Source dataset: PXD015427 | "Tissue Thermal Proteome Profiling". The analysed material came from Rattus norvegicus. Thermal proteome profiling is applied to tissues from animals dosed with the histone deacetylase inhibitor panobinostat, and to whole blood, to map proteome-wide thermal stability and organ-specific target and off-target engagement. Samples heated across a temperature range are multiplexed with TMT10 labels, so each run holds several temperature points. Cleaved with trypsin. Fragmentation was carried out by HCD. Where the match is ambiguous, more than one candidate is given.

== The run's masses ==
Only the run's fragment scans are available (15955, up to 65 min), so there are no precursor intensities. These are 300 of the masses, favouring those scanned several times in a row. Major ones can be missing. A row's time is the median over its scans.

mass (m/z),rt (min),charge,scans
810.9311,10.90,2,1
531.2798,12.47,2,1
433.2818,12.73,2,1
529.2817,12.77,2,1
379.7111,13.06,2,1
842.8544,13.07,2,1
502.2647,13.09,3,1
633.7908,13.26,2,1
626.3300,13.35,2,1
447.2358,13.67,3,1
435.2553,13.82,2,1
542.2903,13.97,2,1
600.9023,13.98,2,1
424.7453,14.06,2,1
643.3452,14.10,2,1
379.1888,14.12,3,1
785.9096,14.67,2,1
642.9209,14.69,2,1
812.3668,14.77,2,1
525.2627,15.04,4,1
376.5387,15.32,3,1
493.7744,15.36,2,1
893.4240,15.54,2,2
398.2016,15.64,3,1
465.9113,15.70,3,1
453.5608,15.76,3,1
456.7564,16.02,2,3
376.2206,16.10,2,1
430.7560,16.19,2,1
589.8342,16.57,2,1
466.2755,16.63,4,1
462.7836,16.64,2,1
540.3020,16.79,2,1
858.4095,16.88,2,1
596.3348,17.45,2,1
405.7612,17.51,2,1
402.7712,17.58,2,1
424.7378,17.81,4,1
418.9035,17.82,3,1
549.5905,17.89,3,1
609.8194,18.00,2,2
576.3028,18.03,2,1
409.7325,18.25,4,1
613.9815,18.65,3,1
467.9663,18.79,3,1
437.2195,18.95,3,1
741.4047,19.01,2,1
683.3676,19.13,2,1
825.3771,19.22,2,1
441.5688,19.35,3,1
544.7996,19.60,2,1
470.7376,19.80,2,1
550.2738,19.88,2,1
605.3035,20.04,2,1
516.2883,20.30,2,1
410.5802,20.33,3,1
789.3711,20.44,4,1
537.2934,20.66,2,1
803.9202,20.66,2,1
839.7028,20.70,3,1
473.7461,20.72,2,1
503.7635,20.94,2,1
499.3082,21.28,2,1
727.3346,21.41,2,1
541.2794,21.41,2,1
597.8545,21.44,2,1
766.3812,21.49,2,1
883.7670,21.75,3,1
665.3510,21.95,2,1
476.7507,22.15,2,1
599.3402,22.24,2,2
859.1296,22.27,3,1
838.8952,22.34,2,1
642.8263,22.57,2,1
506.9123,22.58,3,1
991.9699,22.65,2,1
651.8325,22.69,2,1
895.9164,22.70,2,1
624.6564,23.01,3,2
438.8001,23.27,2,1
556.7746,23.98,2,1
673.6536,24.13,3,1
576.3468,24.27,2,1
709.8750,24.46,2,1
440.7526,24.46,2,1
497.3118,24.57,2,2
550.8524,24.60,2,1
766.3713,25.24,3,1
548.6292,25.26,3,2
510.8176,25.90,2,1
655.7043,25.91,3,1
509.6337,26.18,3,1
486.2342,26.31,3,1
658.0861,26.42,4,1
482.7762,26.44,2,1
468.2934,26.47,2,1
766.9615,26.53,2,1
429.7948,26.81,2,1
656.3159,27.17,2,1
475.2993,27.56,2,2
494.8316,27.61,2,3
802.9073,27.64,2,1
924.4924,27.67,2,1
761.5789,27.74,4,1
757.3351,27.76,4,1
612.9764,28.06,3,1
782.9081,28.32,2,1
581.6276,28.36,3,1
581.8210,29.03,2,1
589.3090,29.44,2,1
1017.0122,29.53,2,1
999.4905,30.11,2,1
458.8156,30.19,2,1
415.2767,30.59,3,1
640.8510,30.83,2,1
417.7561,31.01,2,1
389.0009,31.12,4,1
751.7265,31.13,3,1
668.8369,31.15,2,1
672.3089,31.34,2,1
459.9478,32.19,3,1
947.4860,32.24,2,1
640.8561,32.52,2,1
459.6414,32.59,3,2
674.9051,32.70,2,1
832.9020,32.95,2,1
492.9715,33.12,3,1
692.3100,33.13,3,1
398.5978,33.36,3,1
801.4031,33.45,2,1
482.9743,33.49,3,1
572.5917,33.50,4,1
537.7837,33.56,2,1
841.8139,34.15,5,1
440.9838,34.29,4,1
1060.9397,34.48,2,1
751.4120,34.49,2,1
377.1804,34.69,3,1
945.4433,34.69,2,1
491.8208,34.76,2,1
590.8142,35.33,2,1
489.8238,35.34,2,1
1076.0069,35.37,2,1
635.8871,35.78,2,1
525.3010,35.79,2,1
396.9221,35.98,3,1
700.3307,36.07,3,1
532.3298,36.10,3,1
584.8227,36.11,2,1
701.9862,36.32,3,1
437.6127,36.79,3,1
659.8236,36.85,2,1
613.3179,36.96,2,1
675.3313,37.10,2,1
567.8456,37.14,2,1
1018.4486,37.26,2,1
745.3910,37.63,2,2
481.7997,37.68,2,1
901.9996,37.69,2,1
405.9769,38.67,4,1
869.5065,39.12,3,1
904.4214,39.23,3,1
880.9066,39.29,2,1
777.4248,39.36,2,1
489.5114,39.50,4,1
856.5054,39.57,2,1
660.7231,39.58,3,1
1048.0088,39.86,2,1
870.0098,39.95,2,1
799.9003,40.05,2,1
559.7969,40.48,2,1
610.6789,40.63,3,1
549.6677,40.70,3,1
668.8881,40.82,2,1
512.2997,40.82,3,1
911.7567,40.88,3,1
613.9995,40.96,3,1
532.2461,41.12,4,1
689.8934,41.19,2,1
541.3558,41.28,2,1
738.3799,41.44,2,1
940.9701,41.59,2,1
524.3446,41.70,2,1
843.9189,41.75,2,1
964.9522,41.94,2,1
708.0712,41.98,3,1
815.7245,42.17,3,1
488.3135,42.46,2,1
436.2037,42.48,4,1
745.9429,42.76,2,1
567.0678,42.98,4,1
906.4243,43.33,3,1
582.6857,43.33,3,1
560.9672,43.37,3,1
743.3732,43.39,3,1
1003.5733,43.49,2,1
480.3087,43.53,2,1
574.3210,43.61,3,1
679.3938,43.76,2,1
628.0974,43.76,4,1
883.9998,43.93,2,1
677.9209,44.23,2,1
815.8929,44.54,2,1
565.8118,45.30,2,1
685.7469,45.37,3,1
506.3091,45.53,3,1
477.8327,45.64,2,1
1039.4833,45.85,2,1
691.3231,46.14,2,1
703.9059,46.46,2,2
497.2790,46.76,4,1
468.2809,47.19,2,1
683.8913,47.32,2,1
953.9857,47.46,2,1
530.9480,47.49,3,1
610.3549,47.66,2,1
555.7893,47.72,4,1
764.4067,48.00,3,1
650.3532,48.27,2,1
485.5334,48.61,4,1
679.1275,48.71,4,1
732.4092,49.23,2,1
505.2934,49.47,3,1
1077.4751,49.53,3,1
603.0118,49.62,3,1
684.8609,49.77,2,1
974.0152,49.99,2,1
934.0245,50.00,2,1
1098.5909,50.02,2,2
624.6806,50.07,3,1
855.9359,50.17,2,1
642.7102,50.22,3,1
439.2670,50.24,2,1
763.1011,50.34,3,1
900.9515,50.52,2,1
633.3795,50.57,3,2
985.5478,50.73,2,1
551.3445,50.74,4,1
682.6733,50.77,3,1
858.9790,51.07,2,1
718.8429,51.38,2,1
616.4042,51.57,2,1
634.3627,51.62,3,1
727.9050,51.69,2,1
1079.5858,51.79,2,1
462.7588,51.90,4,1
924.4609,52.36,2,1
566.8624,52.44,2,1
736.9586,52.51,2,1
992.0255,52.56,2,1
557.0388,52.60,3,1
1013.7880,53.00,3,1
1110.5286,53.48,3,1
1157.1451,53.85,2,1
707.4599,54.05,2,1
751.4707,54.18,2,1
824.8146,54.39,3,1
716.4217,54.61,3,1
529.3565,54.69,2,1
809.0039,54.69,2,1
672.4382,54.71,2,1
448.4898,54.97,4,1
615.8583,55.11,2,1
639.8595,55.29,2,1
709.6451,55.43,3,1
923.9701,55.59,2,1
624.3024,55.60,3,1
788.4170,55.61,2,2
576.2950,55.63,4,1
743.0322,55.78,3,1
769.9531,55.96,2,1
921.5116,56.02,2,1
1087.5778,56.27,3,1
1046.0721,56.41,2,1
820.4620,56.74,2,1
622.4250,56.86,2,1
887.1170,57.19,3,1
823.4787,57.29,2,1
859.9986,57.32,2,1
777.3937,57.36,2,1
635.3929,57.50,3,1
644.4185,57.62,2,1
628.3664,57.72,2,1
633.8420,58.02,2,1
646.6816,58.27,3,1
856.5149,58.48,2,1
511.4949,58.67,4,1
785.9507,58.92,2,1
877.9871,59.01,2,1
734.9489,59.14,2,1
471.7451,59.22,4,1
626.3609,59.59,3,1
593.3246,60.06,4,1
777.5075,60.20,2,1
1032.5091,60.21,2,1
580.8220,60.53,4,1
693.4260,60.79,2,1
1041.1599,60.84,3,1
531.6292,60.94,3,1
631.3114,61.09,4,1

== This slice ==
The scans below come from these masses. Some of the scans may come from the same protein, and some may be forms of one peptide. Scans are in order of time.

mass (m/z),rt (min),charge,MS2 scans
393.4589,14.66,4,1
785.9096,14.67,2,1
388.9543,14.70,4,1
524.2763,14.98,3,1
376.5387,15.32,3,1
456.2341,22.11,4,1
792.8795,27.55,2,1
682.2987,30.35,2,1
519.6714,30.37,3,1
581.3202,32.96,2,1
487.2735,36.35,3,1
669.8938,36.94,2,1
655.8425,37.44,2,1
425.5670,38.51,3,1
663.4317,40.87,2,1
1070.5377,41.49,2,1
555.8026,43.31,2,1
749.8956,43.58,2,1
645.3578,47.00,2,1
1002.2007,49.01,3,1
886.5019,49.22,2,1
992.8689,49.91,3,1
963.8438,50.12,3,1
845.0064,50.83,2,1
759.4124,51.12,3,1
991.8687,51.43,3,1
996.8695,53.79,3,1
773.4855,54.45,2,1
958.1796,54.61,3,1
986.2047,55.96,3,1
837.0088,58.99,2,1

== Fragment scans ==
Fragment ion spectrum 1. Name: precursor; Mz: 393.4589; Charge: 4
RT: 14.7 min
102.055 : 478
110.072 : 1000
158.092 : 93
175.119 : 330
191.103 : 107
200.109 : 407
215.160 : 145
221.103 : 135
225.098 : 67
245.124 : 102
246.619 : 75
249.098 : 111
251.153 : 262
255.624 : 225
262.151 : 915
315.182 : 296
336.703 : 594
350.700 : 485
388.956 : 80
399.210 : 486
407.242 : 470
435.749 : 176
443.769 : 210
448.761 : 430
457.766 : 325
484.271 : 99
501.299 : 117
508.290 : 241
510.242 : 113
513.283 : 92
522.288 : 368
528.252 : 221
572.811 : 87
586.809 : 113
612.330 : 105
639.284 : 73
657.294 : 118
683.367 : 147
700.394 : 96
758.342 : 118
Assignments:
mz,ion
175.119,y1
262.151,y2
399.210,y3
200.109,y3^2
528.252,y4
657.294,y5
758.342,y6
501.299,b2
251.153,b2^2
315.182,b3^2
700.394,b4
350.700,b4^2
407.242,b5^2
457.766,b6^2
522.288,b7^2
586.809,b8^2
158.092,y1-NH3
245.124,y2-NH3
191.103,y3-H2O^2
510.242,y4-H2O
255.624,y4-H2O^2
639.284,y5-H2O
484.271,b2-NH3
612.330,b3-NH3
683.367,b4-NH3
448.761,b6-H2O^2
513.283,b7-H2O^2
388.956,parent-H2O^4
225.098,int. HS
102.055,Imm-E
110.072,Imm-H
Putative peptide: [TMT6plex]-RDQALTEEHSR
Estimated confidence: 99%
Protein: Alpha-actinin-1 (Actn1, Q9Z1P2)

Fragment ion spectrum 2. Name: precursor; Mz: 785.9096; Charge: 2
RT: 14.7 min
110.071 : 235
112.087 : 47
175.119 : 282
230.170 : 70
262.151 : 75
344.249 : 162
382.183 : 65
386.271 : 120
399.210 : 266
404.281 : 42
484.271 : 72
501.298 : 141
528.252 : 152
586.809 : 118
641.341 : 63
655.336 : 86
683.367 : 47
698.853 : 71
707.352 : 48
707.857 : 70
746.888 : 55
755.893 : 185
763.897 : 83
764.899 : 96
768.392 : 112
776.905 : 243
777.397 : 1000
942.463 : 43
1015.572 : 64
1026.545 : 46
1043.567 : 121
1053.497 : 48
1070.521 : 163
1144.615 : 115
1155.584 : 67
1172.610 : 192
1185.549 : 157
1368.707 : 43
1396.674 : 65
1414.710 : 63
The same neutral mass as scan 1, in a different charge state and at about the same time. Shared peaks include scan 1's b2, b8^2, y1, y2, y3 and y4.
Assignments:
mz,ion
175.119,y1
262.151,y2
399.210,y3
528.252,y4
942.463,y8
1070.521,y9
1185.549,y10
386.271,b1
501.298,b2
1043.567,b7
1172.610,b8
586.809,b8^2
655.336,b9^2
698.853,b10^2
382.183,y3-NH3
1053.497,y9-NH3
484.271,b2-NH3
683.367,b4-NH3
1026.545,b7-NH3
1155.584,b8-NH3
1015.572,a7
1144.615,a8
776.905,parent-H2O^2
777.397,parent-NH3^2
110.071,Imm-H
112.087,Imm-R-NH3
230.170,intact tag
Putative peptide: [TMT6plex]-RDQALTEEHSR
Estimated confidence: 99%
Protein: Alpha-actinin-1 (Actn1, Q9Z1P2)

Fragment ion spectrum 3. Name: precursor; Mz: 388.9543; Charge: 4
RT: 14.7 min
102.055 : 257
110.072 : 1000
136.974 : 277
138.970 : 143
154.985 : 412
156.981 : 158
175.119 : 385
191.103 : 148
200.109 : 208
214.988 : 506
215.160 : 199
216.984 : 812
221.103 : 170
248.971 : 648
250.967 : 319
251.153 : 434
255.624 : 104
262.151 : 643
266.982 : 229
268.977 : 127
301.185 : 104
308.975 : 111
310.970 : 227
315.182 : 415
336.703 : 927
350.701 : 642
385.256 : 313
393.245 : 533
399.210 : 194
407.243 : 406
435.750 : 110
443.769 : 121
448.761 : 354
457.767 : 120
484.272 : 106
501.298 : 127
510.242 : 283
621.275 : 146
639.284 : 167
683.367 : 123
Relative to scan 2, this peptide measures about 18.02 Da lighter. The peaks in common include scan 2's b2, y1, y2 and y3. Moved by the same mass: scan 2's y4 to 510.242.
Assignments:
mz,ion
175.119,y1
262.151,y2
399.210,y3
200.109,y3^2
510.242,y4
255.624,y4^2
639.284,y5
501.298,b2
251.153,b2^2
315.182,b3^2
350.701,b4^2
407.243,b5^2
457.767,b6^2
191.103,y3-H2O^2
621.275,y5-H2O
484.272,b2-NH3
683.367,b4-NH3
448.761,b6-H2O^2
102.055,Imm-E
110.072,Imm-H
Putative peptide: [TMT6plex]-RDQALTEE[Dehydrated]HSR
Estimated confidence: 85%
Protein: Alpha-actinin-1 (Actn1, Q9Z1P2)

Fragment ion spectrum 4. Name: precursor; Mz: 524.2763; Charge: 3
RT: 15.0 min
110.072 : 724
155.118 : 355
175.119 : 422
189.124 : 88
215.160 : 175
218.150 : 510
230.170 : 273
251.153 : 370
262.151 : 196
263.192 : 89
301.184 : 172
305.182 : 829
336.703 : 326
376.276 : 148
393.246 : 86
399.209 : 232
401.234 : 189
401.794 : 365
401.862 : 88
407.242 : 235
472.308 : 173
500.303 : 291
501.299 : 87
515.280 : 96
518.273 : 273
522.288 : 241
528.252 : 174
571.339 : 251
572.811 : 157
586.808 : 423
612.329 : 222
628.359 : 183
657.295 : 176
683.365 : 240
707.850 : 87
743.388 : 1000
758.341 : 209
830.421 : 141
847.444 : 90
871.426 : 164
The same neutral mass as scan 1, at another charge and at about the same time. The peaks in common include scan 1's b7^2, b8^2, y1, y2, y3, y4, y5 and y6.
Assignments:
mz,ion
175.119,y1
262.151,y2
399.209,y3
528.252,y4
657.295,y5
758.341,y6
871.426,y7
501.299,b2
251.153,b2^2
407.242,b5^2
522.288,b7^2
586.808,b8^2
612.329,b3-NH3
683.365,b4-NH3
518.273,parent-H2O^3
110.072,Imm-H
230.170,intact tag
Putative peptide: [TMT6plex]-RDQALTEEHSR
Estimated confidence: 99%
Protein: Alpha-actinin-1 (Actn1, Q9Z1P2)

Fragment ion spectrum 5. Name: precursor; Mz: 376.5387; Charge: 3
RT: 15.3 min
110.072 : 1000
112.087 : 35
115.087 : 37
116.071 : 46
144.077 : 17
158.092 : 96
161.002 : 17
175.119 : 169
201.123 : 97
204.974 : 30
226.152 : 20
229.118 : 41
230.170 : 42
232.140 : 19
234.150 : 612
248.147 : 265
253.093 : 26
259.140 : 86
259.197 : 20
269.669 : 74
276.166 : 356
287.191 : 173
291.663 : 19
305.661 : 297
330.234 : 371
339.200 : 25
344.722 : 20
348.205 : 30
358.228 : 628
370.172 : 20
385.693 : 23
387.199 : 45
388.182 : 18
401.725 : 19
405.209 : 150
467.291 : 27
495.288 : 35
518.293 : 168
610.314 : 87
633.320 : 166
Assignments:
mz,ion
175.119,y1
276.166,y2
405.209,y3
518.293,y4
633.320,y5
385.693,y6^2
287.191,b1
358.228,b2
495.288,b3
248.147,b3^2
610.314,b4
305.661,b4^2
158.092,y1-NH3
259.140,y2-NH3
387.199,y3-H2O
388.182,y3-NH3
259.197,a1
330.234,a2
467.291,a3
201.123,int. DI-CO
229.118,int. DI
253.093,int. HD
110.072,Imm-H
112.087,Imm-R-NH3
230.170,intact tag
Putative peptide: [TMT6plex]-GAHDIETR
Estimated confidence: 99%
Protein: PX domain-containing protein 1 (Pxdc1, Q4KLK8)

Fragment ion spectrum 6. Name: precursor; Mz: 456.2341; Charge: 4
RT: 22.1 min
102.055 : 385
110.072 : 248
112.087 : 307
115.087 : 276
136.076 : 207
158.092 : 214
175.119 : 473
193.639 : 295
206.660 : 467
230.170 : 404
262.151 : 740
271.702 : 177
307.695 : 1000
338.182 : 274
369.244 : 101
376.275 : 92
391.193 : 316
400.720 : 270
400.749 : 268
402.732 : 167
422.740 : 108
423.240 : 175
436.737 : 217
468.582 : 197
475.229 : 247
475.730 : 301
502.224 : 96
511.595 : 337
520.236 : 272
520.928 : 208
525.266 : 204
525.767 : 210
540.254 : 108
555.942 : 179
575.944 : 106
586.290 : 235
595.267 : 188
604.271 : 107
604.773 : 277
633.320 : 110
Assignments:
mz,ion
175.119,y1
262.151,y2
391.193,y3
520.236,y4
633.320,y5
475.229,y7^2
604.271,y9^2
193.639,b1^2
307.695,b3^2
436.737,b5^2
158.092,y1-NH3
502.224,y4-H2O
595.267,y9-H2O^2
586.290,b7-NH3^2
102.055,Imm-E
112.087,Imm-R-NH3
230.170,intact tag
475.730,y7^2 M+1
604.773,y9^2 M+1
Putative peptide: [TMT6plex]-RIDEEC[Carbamidomethyl]RLEESR selected as M+1
Estimated confidence: 99%
Protein: Actin filament-associated protein 1-like 2 (Afap1l2, A0A8I5ZSJ9)

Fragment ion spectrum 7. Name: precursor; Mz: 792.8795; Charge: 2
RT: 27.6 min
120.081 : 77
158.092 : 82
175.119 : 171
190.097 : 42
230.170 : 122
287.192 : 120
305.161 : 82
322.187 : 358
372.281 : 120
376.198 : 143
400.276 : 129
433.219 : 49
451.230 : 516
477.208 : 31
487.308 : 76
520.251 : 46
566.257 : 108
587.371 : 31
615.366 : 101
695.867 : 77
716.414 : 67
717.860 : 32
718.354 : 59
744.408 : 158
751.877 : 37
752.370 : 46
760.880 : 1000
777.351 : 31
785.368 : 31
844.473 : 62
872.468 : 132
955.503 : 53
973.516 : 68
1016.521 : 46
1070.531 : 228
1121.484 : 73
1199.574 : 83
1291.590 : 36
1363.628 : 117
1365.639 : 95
Assignments:
mz,ion
175.119,y1
322.187,y2
451.230,y3
566.257,y4
287.192,b1
400.276,b2
487.308,b3
615.366,b4
744.408,b5
872.468,b6
158.092,y1-NH3
305.161,y2-NH3
433.219,y3-H2O
777.351,y6-CH4SO
1121.484,y9-CH4SO
955.503,b7-CH4SO
1070.531,b8-CH4SO
1199.574,b9-CH4SO
372.281,a2
587.371,a4
716.414,a5
844.473,a6
760.880,parent-CH4SO^2
120.081,Imm-F
230.170,intact tag
Putative peptide: [TMT6plex]-GISQEQM[Oxidation]N[Deamidated]EFR
Estimated confidence: 99%
Protein: Alpha-actinin-1 (Actn1, Q9Z1P2)

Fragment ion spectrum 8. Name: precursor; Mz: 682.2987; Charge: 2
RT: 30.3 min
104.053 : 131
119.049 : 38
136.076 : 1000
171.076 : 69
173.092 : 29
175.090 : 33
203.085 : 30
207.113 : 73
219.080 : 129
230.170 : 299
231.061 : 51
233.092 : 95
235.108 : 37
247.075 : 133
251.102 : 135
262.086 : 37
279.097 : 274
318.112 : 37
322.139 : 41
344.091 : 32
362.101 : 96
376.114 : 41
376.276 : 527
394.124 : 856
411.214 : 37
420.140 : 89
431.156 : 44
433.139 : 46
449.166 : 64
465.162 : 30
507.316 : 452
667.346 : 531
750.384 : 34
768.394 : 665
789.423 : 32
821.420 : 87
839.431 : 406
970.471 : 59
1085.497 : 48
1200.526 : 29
Assignments:
mz,ion
376.276,y1
507.316,y2
667.346,y3
768.394,y4
839.431,y5
970.471,y6
1085.497,y7
1200.526,y8
279.097,b2
394.124,b3
750.384,y4-H2O
821.420,y5-H2O
411.214,y5-H2O^2
376.114,b3-H2O
251.102,a2
173.092,int. AT
175.090,int. MA-CO
203.085,int. MA
219.080,int. DM-CO
231.061,int. DD
247.075,int. DM
262.086,int. TC[Carbamidomethyl]
318.112,int. DMA
362.101,int. DDM
433.139,int. DDMA
104.053,Imm-M
136.076,Imm-Y
230.170,intact tag
Putative peptide: YDDMATC[Carbamidomethyl]MK[TMT6plex]
Estimated confidence: 99%
Protein: 14-3-3 protein theta (Ywhaq, P68255)

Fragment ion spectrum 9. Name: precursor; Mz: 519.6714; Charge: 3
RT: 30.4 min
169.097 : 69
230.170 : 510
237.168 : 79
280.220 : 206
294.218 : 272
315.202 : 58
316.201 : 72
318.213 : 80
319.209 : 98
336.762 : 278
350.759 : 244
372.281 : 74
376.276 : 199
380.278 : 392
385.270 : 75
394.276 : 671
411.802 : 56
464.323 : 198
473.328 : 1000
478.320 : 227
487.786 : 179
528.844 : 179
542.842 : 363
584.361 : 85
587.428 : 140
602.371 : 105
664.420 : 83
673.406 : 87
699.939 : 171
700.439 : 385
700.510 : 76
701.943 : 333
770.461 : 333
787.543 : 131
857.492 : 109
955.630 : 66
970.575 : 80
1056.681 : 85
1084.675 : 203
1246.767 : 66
Assignments:
mz,ion
376.276,y1
473.328,y2
237.168,y2^2
602.371,y3
673.406,y4
770.461,y5
857.492,y6
970.575,y7
587.428,b1
294.218,b1^2
700.510,b2
350.759,b2^2
787.543,b3
394.276,b3^2
955.630,b5
478.320,b5^2
1084.675,b6
542.842,b6^2
584.361,y3-H2O
385.270,b3-H2O^2
1056.681,a6
169.097,int. PA
230.170,intact tag
Putative peptide: [TMT6plex]-K[TMT6plex]LSPAEPK[TMT6plex]
Estimated confidence: 99%
Protein: Secretory carrier-associated membrane protein (Scamp3, E9PTW1)

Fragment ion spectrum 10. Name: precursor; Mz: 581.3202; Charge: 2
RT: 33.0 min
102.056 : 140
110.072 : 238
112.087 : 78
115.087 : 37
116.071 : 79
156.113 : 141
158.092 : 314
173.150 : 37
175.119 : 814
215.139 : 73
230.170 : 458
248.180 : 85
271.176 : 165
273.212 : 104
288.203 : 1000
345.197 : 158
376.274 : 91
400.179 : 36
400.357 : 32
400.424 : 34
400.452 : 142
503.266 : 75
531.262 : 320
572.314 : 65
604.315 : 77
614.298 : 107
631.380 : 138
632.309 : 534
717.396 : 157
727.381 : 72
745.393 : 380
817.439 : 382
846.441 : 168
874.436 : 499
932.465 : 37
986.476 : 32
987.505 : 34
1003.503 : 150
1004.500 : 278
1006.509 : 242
Assignments:
mz,ion
175.119,y1
288.203,y2
631.380,y5
817.439,y7
345.197,b1
531.262,b3
632.309,b4
745.393,b5
874.436,b6
158.092,y1-NH3
271.176,y2-NH3
614.298,b4-H2O
727.381,b5-H2O
503.266,a3
604.315,a4
717.396,a5
846.441,a6
572.314,parent-H2O^2
215.139,int. TI
102.056,Imm-E
112.087,Imm-R-NH3
230.170,intact tag
Putative peptide: [TMT6plex]-N[Deamidated]GETIELR
Estimated confidence: 99%
Protein: Transcobalamin-2 (Tcn2, Q9R0D6)

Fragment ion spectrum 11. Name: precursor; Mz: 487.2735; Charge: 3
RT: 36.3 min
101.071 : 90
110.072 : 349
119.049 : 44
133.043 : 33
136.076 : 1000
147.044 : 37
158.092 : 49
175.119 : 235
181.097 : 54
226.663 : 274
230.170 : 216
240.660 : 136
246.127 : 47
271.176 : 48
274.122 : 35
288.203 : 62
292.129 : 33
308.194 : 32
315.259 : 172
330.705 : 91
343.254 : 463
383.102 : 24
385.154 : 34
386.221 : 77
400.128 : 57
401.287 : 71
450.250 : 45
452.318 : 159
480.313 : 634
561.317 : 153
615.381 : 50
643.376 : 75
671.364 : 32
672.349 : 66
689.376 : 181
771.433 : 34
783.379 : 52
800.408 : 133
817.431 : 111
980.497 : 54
Assignments:
mz,ion
175.119,y1
288.203,y2
401.287,y3
561.317,y4
689.376,y5
817.431,y6
980.497,y7
343.254,b1
480.313,b2
240.660,b2^2
643.376,b3
771.433,b4
386.221,b4^2
450.250,b5^2
158.092,y1-NH3
271.176,y2-NH3
672.349,y5-NH3
800.408,y6-NH3
315.259,a1
452.318,a2
615.381,a3
246.127,int. C[Carbamidomethyl]L-CO
274.122,int. C[Carbamidomethyl]L
292.129,int. YQ
101.071,Imm-Q
110.072,Imm-H
133.043,Imm-C(cam)
136.076,Imm-Y
230.170,intact tag
Putative peptide: [TMT6plex]-LHYQQC[Carbamidomethyl]LLR
Estimated confidence: 99%
Protein: Transcobalamin-2 (Tcn2, Q9R0D6)

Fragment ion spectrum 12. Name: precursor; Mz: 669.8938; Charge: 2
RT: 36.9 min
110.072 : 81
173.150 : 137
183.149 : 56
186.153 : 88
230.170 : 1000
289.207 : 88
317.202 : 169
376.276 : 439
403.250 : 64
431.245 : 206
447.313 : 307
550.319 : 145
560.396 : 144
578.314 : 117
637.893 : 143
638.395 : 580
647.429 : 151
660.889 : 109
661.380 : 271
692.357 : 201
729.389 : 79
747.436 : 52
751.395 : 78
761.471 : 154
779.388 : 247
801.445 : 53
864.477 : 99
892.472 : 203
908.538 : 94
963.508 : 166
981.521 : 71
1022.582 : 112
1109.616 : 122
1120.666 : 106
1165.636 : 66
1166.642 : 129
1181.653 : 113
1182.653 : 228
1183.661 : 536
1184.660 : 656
Assignments:
mz,ion
376.276,y1
447.313,y2
560.396,y3
647.429,y4
761.471,y5
908.538,y6
1022.582,y7
317.202,b1
431.245,b2
578.314,b3
692.357,b4
779.388,b5
892.472,b6
963.508,b7
289.207,a1
403.250,a2
550.319,a3
751.395,a5
864.477,a6
660.889,parent-H2O^2
661.380,parent-NH3^2
230.170,intact tag
Putative peptide: [TMT6plex]-SNFNSLAK[TMT6plex]
Estimated confidence: 99%
Protein: sn-1-specific diacylglycerol lipase ABHD11 (Abhd11, A0A8I6AS56)

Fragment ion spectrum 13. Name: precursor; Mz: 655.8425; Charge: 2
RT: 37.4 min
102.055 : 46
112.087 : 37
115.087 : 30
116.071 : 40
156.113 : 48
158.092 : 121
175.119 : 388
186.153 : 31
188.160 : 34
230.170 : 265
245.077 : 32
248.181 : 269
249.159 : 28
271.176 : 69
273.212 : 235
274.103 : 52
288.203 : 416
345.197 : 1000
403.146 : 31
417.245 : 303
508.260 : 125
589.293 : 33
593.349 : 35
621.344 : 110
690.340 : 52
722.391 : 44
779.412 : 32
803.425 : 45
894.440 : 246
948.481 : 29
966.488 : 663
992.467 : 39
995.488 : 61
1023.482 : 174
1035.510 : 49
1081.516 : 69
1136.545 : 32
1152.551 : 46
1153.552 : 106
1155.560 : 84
Assignments:
mz,ion
175.119,y1
288.203,y2
417.245,y3
589.293,y5
690.340,y6
803.425,y7
966.488,y8
345.197,b1
508.260,b2
621.344,b3
722.391,b4
779.412,b5
894.440,b6
1023.482,b7
158.092,y1-NH3
271.176,y2-NH3
948.481,y8-H2O
593.349,a3
995.488,a7
245.077,int. DE
274.103,int. TGD
403.146,int. TGDE
102.055,Imm-E
112.087,Imm-R-NH3
230.170,intact tag
Putative peptide: [TMT6plex]-N[Deamidated]YITGDELR
Estimated confidence: 99%
Protein: Alpha-actinin-1 (Actn1, Q9Z1P2)

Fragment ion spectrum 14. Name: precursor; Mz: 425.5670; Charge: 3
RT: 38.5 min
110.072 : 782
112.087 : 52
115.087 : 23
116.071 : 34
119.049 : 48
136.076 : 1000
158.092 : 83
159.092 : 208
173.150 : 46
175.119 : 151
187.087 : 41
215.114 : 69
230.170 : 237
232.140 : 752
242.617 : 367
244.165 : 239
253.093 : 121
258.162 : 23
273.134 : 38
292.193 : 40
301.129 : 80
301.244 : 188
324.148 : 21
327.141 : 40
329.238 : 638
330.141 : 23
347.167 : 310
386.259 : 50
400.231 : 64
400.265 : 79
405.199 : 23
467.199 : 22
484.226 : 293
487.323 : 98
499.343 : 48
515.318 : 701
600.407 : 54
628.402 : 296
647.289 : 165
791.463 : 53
Assignments:
mz,ion
175.119,y1
232.140,y2
347.167,y3
484.226,y4
242.617,y4^2
647.289,y5
324.148,y5^2
329.238,b1
515.318,b2
628.402,b3
791.463,b4
158.092,y1-NH3
215.114,y2-NH3
330.141,y3-NH3
467.199,y4-NH3
301.244,a1
487.323,a2
600.407,a3
253.093,int. HD
273.134,int. YH-CO
301.129,int. YH
110.072,Imm-H
112.087,Imm-R-NH3
136.076,Imm-Y
159.092,Imm-W
230.170,intact tag
Putative peptide: [TMT6plex]-VWLYHDGR
Estimated confidence: 99%
Protein: Carnitine O-palmitoyltransferase 1, liver isoform (Cpt1a, P32198)

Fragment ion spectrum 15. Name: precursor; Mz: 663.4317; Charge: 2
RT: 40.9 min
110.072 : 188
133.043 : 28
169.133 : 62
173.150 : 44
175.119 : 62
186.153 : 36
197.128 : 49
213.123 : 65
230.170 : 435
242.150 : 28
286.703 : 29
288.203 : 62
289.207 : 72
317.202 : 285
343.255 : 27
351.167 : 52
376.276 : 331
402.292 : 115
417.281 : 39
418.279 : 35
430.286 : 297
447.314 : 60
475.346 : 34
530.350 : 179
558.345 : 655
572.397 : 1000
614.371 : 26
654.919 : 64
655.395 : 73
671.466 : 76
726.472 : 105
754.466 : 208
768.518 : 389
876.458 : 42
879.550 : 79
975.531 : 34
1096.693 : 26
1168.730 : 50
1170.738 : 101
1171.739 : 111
Assignments:
mz,ion
376.276,y1
475.346,y2
572.397,y3
671.466,y4
768.518,y5
317.202,b1
430.286,b2
558.345,b3
655.395,b4
754.466,b5
879.550,y6-NH3
289.207,a1
402.292,a2
530.350,a3
726.472,a5
654.919,parent-NH3^2
169.133,int. PV-CO
197.128,int. PV
242.150,int. LQ
230.170,intact tag
Putative peptide: [TMT6plex]-SLQPVPVK[TMT6plex]
Estimated confidence: 99%
Protein: Xaa-Pro aminopeptidase 3 (Xpnpep3, B5DEQ3)

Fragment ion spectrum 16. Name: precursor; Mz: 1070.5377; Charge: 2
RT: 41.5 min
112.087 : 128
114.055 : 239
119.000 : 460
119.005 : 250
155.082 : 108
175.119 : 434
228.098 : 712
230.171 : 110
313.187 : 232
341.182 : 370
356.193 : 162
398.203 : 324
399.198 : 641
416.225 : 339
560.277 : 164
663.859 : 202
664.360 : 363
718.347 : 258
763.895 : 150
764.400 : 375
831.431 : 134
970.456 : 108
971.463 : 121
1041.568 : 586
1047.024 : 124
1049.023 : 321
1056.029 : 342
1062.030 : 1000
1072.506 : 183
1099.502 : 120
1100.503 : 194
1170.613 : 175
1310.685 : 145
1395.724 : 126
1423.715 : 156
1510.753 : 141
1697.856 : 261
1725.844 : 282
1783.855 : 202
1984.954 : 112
Assignments:
mz,ion
175.119,y1
416.225,y4
560.277,y6
718.347,y8
831.431,y9
1041.568,y11
1170.613,y12
663.859,y13^2
763.895,y15^2
114.055,b1
228.098,b2
341.182,b3
398.203,b4
970.456,b9
1099.502,b10
399.198,y4-NH3
1725.844,y17-NH3
313.187,a3
1062.030,parent-NH3^2
155.082,int. PG
112.087,Imm-R-NH3
971.463,b9 M+1
Putative peptide: [Acetyl]-ANLGSEAEREPLLGTGSPGSR
Estimated confidence: 99%
Protein: Major facilitator superfamily domain containing 8 (Mfsd8, A0A8I6ANA0)

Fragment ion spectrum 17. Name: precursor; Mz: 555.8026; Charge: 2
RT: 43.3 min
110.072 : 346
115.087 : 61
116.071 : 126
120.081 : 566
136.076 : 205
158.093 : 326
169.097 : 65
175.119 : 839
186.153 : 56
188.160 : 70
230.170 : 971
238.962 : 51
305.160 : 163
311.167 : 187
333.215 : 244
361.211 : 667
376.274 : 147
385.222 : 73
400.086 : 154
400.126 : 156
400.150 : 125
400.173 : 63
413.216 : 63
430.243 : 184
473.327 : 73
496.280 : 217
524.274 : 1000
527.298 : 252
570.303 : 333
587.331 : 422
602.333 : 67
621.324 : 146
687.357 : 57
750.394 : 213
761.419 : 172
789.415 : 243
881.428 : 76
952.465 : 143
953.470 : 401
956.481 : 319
Assignments:
mz,ion
175.119,y1
587.331,y5
750.394,y6
361.211,b1
524.274,b2
621.324,b3
789.415,b5
158.093,y1-NH3
305.160,y2-NH3
570.303,y5-NH3
333.215,a1
496.280,a2
761.419,a5
169.097,int. PA
413.216,int. PPAF
120.081,Imm-F
136.076,Imm-Y
230.170,intact tag
Putative peptide: [TMT6plex]-MYPPAFR
Estimated confidence: 98%
Protein: Thromboxane-A synthase (Tbxas1, P49430)

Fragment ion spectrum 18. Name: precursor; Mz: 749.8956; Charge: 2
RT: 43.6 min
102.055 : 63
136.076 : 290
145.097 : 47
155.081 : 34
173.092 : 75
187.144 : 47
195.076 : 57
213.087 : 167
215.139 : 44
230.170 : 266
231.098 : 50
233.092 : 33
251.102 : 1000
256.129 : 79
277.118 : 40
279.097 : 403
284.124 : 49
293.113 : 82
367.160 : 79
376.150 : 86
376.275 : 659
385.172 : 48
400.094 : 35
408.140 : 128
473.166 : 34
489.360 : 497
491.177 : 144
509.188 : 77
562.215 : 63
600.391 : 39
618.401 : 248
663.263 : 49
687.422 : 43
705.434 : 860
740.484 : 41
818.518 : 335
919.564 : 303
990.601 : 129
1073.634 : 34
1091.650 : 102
Assignments:
mz,ion
376.275,y1
489.360,y2
618.401,y3
705.434,y4
818.518,y5
919.564,y6
990.601,y7
1091.650,y8
279.097,b2
408.140,b3
509.188,b4
600.391,y3-H2O
687.422,y4-H2O
1073.634,y8-H2O
491.177,b4-H2O
562.215,b5-H2O
663.263,b6-H2O
251.102,a2
145.097,int. TA-CO
155.081,int. TA-H2O
173.092,int. TA
187.144,int. TL-CO
213.087,int. ET-H2O
215.139,int. TL
231.098,int. ET
293.113,int. YE
102.055,Imm-E
136.076,Imm-Y
230.170,intact tag
Putative peptide: DYETATLSEIK[TMT6plex]
Estimated confidence: 99%
Protein: Alpha-actinin-1 (Actn1, Q9Z1P2)

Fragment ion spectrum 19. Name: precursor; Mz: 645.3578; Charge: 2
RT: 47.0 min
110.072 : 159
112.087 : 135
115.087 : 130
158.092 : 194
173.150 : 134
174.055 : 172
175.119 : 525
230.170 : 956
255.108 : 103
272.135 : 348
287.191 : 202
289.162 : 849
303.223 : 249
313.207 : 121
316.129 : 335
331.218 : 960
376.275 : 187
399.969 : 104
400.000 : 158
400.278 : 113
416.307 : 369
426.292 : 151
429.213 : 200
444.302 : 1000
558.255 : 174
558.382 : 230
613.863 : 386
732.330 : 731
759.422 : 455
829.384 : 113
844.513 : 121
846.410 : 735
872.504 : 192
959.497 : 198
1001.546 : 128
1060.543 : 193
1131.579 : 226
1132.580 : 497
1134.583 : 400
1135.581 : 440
Assignments:
mz,ion
175.119,y1
289.162,y2
846.410,y6
959.497,y7
331.218,b1
444.302,b2
759.422,b4
872.504,b5
1001.546,b6
158.092,y1-NH3
272.135,y2-NH3
732.330,y5-NH3
829.384,y6-NH3
426.292,b2-H2O
303.223,a1
416.307,a2
844.513,a5
316.129,int. PW[Dioxidation]
429.213,int. IPW[Dioxidation]
558.255,int. PW[Dioxidation]LE
112.087,Imm-R-NH3
230.170,intact tag
Putative peptide: [TMT6plex]-TIPW[Dioxidation]LENR
Estimated confidence: 90%
Protein: Alpha-actinin-1 (Actn1, Q9Z1P2)

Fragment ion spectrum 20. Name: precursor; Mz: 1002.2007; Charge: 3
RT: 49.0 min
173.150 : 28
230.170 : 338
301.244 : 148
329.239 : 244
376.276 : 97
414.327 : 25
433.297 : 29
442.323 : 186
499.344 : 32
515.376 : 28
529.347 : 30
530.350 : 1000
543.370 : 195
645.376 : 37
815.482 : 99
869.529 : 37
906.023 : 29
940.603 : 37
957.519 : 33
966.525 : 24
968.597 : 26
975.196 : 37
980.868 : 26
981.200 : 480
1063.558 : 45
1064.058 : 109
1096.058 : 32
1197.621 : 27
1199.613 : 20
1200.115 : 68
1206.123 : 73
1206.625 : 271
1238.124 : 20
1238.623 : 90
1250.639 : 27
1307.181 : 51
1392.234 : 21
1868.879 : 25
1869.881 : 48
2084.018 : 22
Assignments:
mz,ion
376.276,y1
433.297,y2
530.350,y3
645.376,y4
815.482,y6
329.239,b1
442.323,b2
543.370,b3
869.529,b6
968.597,b7
1238.124,b20^2
301.244,a1
414.327,a2
515.376,a3
940.603,a7
980.868,parent-CH4SO^3
230.170,intact tag
Putative peptide: [TMT6plex]-VLTPTQVM[Oxidation]NRPSSISW[Dioxidation]DGLDPGK[TMT6plex]
Estimated confidence: 30%
Protein: Phosphatidylethanolamine-binding protein 1 (Pebp1, P31044), if the peptide is right

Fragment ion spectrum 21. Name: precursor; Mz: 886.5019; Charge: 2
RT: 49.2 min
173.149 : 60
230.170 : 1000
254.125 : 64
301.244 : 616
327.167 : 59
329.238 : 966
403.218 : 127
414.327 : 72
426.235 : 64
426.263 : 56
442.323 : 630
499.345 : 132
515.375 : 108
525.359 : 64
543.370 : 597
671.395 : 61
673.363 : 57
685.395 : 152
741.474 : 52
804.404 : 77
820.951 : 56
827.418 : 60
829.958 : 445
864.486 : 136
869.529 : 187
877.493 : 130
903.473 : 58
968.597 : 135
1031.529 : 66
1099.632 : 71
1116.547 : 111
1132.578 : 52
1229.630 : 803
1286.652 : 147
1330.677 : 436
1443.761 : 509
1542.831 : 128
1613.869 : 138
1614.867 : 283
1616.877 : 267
Assignments:
mz,ion
403.218,y4
673.363,y6
804.404,y7
903.473,y8
1031.529,y9
1132.578,y10
1229.630,y11
1330.677,y12
1443.761,y13
329.238,b1
442.323,b2
543.370,b3
741.474,b5
869.529,b6
968.597,b7
1099.632,b8
685.395,b10^2
820.951,b13^2
525.359,b3-H2O
301.244,a1
414.327,a2
515.375,a3
877.493,parent-H2O^2
327.167,int. PTQ
426.235,int. PTQV
230.170,intact tag
Putative peptide: [TMT6plex]-VLTPTQVMNRPSSI
Estimated confidence: 99%
Protein: Phosphatidylethanolamine-binding protein 1 (Pebp1, P31044)

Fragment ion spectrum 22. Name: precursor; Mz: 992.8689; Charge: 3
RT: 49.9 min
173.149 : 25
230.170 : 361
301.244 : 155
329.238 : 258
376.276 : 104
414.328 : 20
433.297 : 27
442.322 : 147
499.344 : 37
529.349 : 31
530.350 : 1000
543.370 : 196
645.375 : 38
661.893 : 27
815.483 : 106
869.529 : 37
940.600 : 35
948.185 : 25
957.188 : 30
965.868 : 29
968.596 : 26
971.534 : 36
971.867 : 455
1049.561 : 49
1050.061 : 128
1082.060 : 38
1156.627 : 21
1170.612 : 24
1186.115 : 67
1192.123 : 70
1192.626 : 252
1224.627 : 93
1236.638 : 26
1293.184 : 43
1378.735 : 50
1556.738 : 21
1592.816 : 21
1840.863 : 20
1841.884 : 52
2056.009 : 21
Assignments:
mz,ion
376.276,y1
433.297,y2
530.350,y3
645.375,y4
815.483,y6
329.238,b1
442.322,b2
543.370,b3
869.529,b6
968.596,b7
301.244,a1
414.328,a2
940.600,a7
971.534,parent-CH4SO^3
230.170,intact tag
Putative peptide: [TMT6plex]-VLTPTQVM[Oxidation]NRPSSISW[Trp->Kynurenin]DGLDPGK[TMT6plex]
Estimated confidence: 30%
Protein: Phosphatidylethanolamine-binding protein 1 (Pebp1, P31044), if the peptide is right

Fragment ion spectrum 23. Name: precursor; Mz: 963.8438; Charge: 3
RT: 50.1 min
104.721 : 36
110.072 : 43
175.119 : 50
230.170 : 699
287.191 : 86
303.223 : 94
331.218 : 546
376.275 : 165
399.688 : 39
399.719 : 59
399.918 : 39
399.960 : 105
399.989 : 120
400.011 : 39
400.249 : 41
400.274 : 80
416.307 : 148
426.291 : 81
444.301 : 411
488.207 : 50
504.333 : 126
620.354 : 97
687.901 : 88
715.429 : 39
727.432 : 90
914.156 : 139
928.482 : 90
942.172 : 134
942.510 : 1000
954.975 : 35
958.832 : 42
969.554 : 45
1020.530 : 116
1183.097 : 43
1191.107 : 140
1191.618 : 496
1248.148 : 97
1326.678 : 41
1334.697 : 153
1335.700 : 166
Assignments:
mz,ion
376.275,y1
504.333,y2
331.218,b1
444.301,b2
727.432,b4
969.554,b6
620.354,b8^2
715.429,y4-CH4SO
426.291,b2-H2O
303.223,a1
416.307,a2
942.172,parent-CH4SO^3
230.170,intact tag
942.510,parent-CH4SO^3 M+1
Putative peptide: [TMT6plex]-TIPWLENRVPENTMQAM[Oxidation]QQK[TMT6plex] selected as M+1
Estimated confidence: 55%
Next best: [TMT6plex]-TIPWLENRVPENTM[Oxidation]QAMQQK[TMT6plex] selected as M+1, probability 30%
Localization is not certain.
Protein: Alpha-actinin-1 (Actn1, Q9Z1P2)

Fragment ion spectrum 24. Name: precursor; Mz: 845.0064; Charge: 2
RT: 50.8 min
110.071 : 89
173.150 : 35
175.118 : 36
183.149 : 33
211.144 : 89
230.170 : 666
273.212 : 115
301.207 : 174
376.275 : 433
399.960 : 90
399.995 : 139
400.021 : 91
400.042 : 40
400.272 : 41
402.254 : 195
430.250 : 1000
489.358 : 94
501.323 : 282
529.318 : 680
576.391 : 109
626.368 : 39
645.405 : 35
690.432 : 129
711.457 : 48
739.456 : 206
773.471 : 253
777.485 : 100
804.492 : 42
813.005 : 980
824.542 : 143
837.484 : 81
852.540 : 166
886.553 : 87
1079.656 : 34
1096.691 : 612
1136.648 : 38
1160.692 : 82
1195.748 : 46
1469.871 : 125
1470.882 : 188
Assignments:
mz,ion
376.275,y1
489.358,y2
576.391,y3
690.432,y4
1160.692,y8
301.207,b1
430.250,b2
529.318,b3
626.368,b4
739.456,b5
852.540,b6
773.471,y5-CH4SO
886.553,y6-CH4SO
1096.691,y8-CH4SO
1136.648,b9-CH4SO
273.212,a1
402.254,a2
501.323,a3
711.457,a5
824.542,a6
813.005,parent-CH4SO^2
183.149,int. PL-CO
211.144,int. PL
230.170,intact tag
Putative peptide: [TMT6plex]-AEVPLIM[Oxidation]NSIK[TMT6plex]
Estimated confidence: 99%
Protein: N-terminal asparagine amidase (Ntan1, Q5BK79)

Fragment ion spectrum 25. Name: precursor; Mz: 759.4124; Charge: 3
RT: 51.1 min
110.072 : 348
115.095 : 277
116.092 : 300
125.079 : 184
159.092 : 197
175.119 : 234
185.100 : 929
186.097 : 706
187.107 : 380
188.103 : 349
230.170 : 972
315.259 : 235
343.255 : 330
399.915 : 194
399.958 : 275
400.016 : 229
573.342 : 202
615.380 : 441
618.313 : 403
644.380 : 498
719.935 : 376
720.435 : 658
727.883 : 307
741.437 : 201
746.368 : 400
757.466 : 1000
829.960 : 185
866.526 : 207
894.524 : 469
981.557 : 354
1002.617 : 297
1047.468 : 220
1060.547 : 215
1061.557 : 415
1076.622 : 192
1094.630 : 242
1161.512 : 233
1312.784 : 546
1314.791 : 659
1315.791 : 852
Assignments:
mz,ion
175.119,y1
1002.617,y7
615.380,y9^2
829.960,y12^2
343.255,b1
618.313,b3
746.368,b4
1047.468,b6
1161.512,b7
315.259,a1
159.092,Imm-W
230.170,intact tag
Putative peptide: [TMT6plex]-IC[Carbamidomethyl]DQWDNLGALTQK[TMT6plex]R
Estimated confidence: 99%
Protein: Alpha-actinin-1 (Actn1, Q9Z1P2)

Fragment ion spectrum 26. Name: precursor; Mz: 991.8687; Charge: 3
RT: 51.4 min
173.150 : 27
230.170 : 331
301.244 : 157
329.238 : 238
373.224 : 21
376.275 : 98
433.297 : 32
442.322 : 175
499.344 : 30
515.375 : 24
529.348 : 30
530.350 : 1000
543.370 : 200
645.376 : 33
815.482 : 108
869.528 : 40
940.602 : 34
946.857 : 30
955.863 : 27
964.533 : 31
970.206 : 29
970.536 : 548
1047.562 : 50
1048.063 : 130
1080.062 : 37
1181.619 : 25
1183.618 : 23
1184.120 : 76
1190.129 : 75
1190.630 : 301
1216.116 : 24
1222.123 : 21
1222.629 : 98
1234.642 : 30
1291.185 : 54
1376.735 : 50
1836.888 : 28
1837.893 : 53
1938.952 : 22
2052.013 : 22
Assignments:
mz,ion
376.275,y1
433.297,y2
530.350,y3
645.376,y4
815.482,y6
329.238,b1
442.322,b2
543.370,b3
869.528,b6
1222.123,b20^2
301.244,a1
515.375,a3
970.206,parent-CH4SO^3
230.170,intact tag
970.536,parent-CH4SO^3 M+1
1222.629,b20^2 M+1
Putative peptide: [TMT6plex]-VLTPTQVM[Oxidation]NRPSSISWDGLDPGK[TMT6plex] selected as M+1
Estimated confidence: 45%
Next best: [TMT6plex]-VLTPTQVM[Oxidation]N[Deamidated]RPSSISWDGLDPGK[TMT6plex], probability 30%; [TMT6plex]-VLTPTQVMN[Deamidated]RPSSISW[Oxidation]DGLDPGK[TMT6plex], probability 5%
Protein: Phosphatidylethanolamine-binding protein 1 (Pebp1, P31044), if the peptide is right

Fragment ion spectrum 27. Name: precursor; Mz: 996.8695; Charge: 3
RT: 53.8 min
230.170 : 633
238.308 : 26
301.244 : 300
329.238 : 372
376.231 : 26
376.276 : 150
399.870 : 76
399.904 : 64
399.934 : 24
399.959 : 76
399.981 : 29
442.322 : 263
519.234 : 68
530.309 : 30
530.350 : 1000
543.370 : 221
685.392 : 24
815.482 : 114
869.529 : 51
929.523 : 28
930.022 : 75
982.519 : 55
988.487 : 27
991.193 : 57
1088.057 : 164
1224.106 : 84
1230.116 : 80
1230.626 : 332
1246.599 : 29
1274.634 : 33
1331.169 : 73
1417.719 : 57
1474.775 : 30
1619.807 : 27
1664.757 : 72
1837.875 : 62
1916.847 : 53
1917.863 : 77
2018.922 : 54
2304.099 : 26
Assignments:
mz,ion
376.276,y1
530.350,y3
815.482,y6
1619.807,y13
329.238,b1
442.322,b2
543.370,b3
869.529,b6
685.392,b10^2
1230.116,b20^2
1417.719,y11-H2O
301.244,a1
991.193,parent-NH3^3
230.170,intact tag
Putative peptide: [TMT6plex]-VLTPTQVMNRPSSISW[Dioxidation]DGLDPGK[TMT6plex]
Estimated confidence: 35%
Protein: Phosphatidylethanolamine-binding protein 1 (Pebp1, P31044), if the peptide is right

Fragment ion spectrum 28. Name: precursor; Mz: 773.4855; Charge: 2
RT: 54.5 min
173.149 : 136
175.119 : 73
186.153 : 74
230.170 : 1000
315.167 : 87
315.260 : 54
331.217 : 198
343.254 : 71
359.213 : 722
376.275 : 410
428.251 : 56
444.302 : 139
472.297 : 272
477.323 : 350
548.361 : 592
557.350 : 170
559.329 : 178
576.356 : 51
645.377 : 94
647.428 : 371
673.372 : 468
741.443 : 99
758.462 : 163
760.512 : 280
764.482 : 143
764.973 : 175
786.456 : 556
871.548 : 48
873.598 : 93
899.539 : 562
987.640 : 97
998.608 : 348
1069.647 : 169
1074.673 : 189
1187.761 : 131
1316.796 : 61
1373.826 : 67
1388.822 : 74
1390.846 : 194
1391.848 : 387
Assignments:
mz,ion
376.275,y1
477.323,y2
548.361,y3
647.428,y4
760.512,y5
873.598,y6
987.640,y7
1074.673,y8
1187.761,y9
359.213,b1
472.297,b2
559.329,b3
673.372,b4
786.456,b5
899.539,b6
998.608,b7
1069.647,b8
331.217,a1
444.302,a2
645.377,a4
758.462,a5
871.548,a6
764.482,parent-H2O^2
764.973,parent-NH3^2
315.167,int. ISN
428.251,int. ISNL
230.170,intact tag
Putative peptide: [TMT6plex]-EISNLLVATK[TMT6plex]
Estimated confidence: 99%
Protein: Tyrosine-protein kinase (Jak1, A6JRN2)

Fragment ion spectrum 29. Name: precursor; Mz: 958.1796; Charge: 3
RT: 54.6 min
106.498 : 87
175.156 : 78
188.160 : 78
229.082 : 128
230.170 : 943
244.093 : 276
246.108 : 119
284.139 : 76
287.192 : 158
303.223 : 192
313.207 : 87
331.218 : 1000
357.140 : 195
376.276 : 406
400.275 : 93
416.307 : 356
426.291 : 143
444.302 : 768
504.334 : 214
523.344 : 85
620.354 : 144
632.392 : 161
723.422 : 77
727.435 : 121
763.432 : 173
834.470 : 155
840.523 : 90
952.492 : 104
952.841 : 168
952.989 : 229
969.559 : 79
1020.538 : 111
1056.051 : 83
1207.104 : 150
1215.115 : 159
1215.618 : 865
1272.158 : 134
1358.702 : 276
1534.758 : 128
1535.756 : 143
Assignments:
mz,ion
376.276,y1
504.334,y2
632.392,y3
763.432,y4
834.470,y5
1534.758,y11
952.492,y14^2
1215.115,y18^2
331.218,b1
444.302,b2
727.435,b4
840.523,b5
969.559,b6
620.354,b8^2
426.291,b2-H2O
523.344,b3-H2O
303.223,a1
416.307,a2
244.093,int. EN
284.139,int. PW
230.170,intact tag
952.989,y14^2 M+1
1535.756,y11 M+1
Putative peptide: [TMT6plex]-TIPWLENRVPENTMQAMQQK[TMT6plex]
Estimated confidence: 99%
Protein: Alpha-actinin-1 (Actn1, Q9Z1P2)

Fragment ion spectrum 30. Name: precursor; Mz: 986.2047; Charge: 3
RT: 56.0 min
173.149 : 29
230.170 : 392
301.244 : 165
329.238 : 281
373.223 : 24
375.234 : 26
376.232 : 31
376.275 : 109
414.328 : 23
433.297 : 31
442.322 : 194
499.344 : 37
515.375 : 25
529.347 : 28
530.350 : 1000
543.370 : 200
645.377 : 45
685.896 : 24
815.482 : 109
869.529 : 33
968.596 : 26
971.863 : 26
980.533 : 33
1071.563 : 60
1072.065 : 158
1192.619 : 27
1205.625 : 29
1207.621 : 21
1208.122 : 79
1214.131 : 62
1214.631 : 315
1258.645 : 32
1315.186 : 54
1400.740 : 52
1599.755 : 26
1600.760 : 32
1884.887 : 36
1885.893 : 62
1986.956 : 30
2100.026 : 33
Compared with scan 21, the neutral mass is about 1184.60 Da heavier. Shared peaks include scan 21's b1, b2, b3, b6 and b7.
Assignments:
mz,ion
376.275,y1
433.297,y2
530.350,y3
645.377,y4
815.482,y6
1207.621,y20^2
329.238,b1
442.322,b2
543.370,b3
869.529,b6
968.596,b7
1071.563,b17^2
1214.131,b20^2
1205.625,b20-NH3^2
301.244,a1
414.328,a2
515.375,a3
980.533,parent-NH3^3
230.170,intact tag
Putative peptide: [TMT6plex]-VLTPTQVMNRPSSISWDGLDPGK[TMT6plex]
Estimated confidence: 90%
Protein: Phosphatidylethanolamine-binding protein 1 (Pebp1, P31044)

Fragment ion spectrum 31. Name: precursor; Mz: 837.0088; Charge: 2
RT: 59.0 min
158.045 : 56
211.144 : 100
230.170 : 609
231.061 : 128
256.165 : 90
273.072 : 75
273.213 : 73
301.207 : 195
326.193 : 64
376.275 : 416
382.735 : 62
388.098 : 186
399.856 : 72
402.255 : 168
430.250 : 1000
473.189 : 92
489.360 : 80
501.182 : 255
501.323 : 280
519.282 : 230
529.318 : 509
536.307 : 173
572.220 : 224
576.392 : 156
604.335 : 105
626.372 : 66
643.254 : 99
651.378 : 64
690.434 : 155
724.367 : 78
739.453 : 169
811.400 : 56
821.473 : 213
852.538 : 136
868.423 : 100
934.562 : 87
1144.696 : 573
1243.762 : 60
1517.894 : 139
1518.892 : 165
Against scan 24, this peptide measures about 16.00 Da lighter. The peaks in common include scan 24's b3, b4, b5, b6, y1, y2, y3 and y4. Shifted by that mass: scan 24's y8 to 1144.696.
Assignments:
mz,ion
376.275,y1
489.360,y2
576.392,y3
690.434,y4
821.473,y5
934.562,y6
1144.696,y8
1243.762,y9
301.207,b1
430.250,b2
529.318,b3
626.372,b4
739.453,b5
852.538,b6
273.213,a1
402.255,a2
501.323,a3
211.144,int. PL
230.170,intact tag
Putative peptide: [TMT6plex]-AEVPLIMNSIK[TMT6plex]
Estimated confidence: 99%
Protein: N-terminal asparagine amidase (Ntan1, Q5BK79)

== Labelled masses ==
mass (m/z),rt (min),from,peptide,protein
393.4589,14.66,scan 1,[TMT6plex]-RDQALTEEHSR,Actn1
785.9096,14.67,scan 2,[TMT6plex]-RDQALTEEHSR,Actn1
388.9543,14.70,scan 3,[TMT6plex]-RDQALTEE[Dehydrated]HSR,Actn1
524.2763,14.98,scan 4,[TMT6plex]-RDQALTEEHSR,Actn1
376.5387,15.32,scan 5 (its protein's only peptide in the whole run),[TMT6plex]-GAHDIETR,Pxdc1 (rests on one peptide)
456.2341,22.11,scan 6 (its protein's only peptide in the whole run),[TMT6plex]-RIDEEC[Carbamidomethyl]RLEESR selected as M+1,Afap1l2 (rests on one peptide)
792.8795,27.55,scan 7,[TMT6plex]-GISQEQM[Oxidation]N[Deamidated]EFR,Actn1
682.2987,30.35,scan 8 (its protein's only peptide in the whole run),YDDMATC[Carbamidomethyl]MK[TMT6plex],Ywhaq (rests on one peptide)
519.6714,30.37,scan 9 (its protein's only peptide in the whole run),[TMT6plex]-K[TMT6plex]LSPAEPK[TMT6plex],Scamp3 (rests on one peptide)
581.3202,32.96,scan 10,[TMT6plex]-N[Deamidated]GETIELR,Tcn2
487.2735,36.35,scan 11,[TMT6plex]-LHYQQC[Carbamidomethyl]LLR,Tcn2
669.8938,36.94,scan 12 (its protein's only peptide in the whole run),[TMT6plex]-SNFNSLAK[TMT6plex],Abhd11 (rests on one peptide)
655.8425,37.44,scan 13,[TMT6plex]-N[Deamidated]YITGDELR,Actn1
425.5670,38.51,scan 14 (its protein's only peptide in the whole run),[TMT6plex]-VWLYHDGR,Cpt1a (rests on one peptide)
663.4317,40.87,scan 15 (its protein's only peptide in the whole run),[TMT6plex]-SLQPVPVK[TMT6plex],Xpnpep3 (rests on one peptide)
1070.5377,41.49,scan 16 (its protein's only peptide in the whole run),[Acetyl]-ANLGSEAEREPLLGTGSPGSR,Mfsd8 (rests on one peptide)
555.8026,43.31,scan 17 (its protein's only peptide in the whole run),[TMT6plex]-MYPPAFR,Tbxas1 (rests on one peptide)
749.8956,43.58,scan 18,DYETATLSEIK[TMT6plex],Actn1
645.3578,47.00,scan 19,[TMT6plex]-TIPW[Dioxidation]LENR,Actn1
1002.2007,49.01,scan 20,[TMT6plex]-VLTPTQVM[Oxidation]NRPSSISW[Dioxidation]DGLDPGK[TMT6plex] (only a guess),"Pebp1, if the peptide is right"
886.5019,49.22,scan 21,[TMT6plex]-VLTPTQVMNRPSSI,Pebp1
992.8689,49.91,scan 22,[TMT6plex]-VLTPTQVM[Oxidation]NRPSSISW[Trp->Kynurenin]DGLDPGK[TMT6plex] (only a guess),"Pebp1, if the peptide is right"
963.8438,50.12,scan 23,[TMT6plex]-TIPWLENRVPENTMQAM[Oxidation]QQK[TMT6plex] selected as M+1 (site uncertain),Actn1
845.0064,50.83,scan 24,[TMT6plex]-AEVPLIM[Oxidation]NSIK[TMT6plex],Ntan1
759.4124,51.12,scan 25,[TMT6plex]-IC[Carbamidomethyl]DQWDNLGALTQK[TMT6plex]R,Actn1
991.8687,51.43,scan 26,[TMT6plex]-VLTPTQVM[Oxidation]NRPSSISWDGLDPGK[TMT6plex] selected as M+1 (only a guess),"Pebp1, if the peptide is right"
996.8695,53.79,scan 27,[TMT6plex]-VLTPTQVMNRPSSISW[Dioxidation]DGLDPGK[TMT6plex] (only a guess),"Pebp1, if the peptide is right"
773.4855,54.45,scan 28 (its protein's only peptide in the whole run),[TMT6plex]-EISNLLVATK[TMT6plex],Jak1 (rests on one peptide)
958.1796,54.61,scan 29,[TMT6plex]-TIPWLENRVPENTMQAMQQK[TMT6plex],Actn1
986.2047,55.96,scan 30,[TMT6plex]-VLTPTQVMNRPSSISWDGLDPGK[TMT6plex],Pebp1
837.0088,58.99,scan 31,[TMT6plex]-AEVPLIMNSIK[TMT6plex],Ntan1

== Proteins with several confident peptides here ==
- Scans 1, 2, 3, 4, 7, 13, 18, 19, 23, 25 and 29: 7 peptides of Alpha-actinin-1 (Actn1, Q9Z1P2). These scans cover residues 293-312, 421-431, 479-493, 614-624, 742-752 and 841-849 of its 892 residues.
- Scans 10 and 11: 2 peptides of Transcobalamin-2 (Tcn2, Q9R0D6). These scans cover residues 78-86 and 416-423 of its 427 residues.
- Scans 21 and 30: 2 peptides of Phosphatidylethanolamine-binding protein 1 (Pebp1, P31044). These scans cover residues 40-62 of its 187 residues. Scans 20, 22, 26 and 27 may belong here too.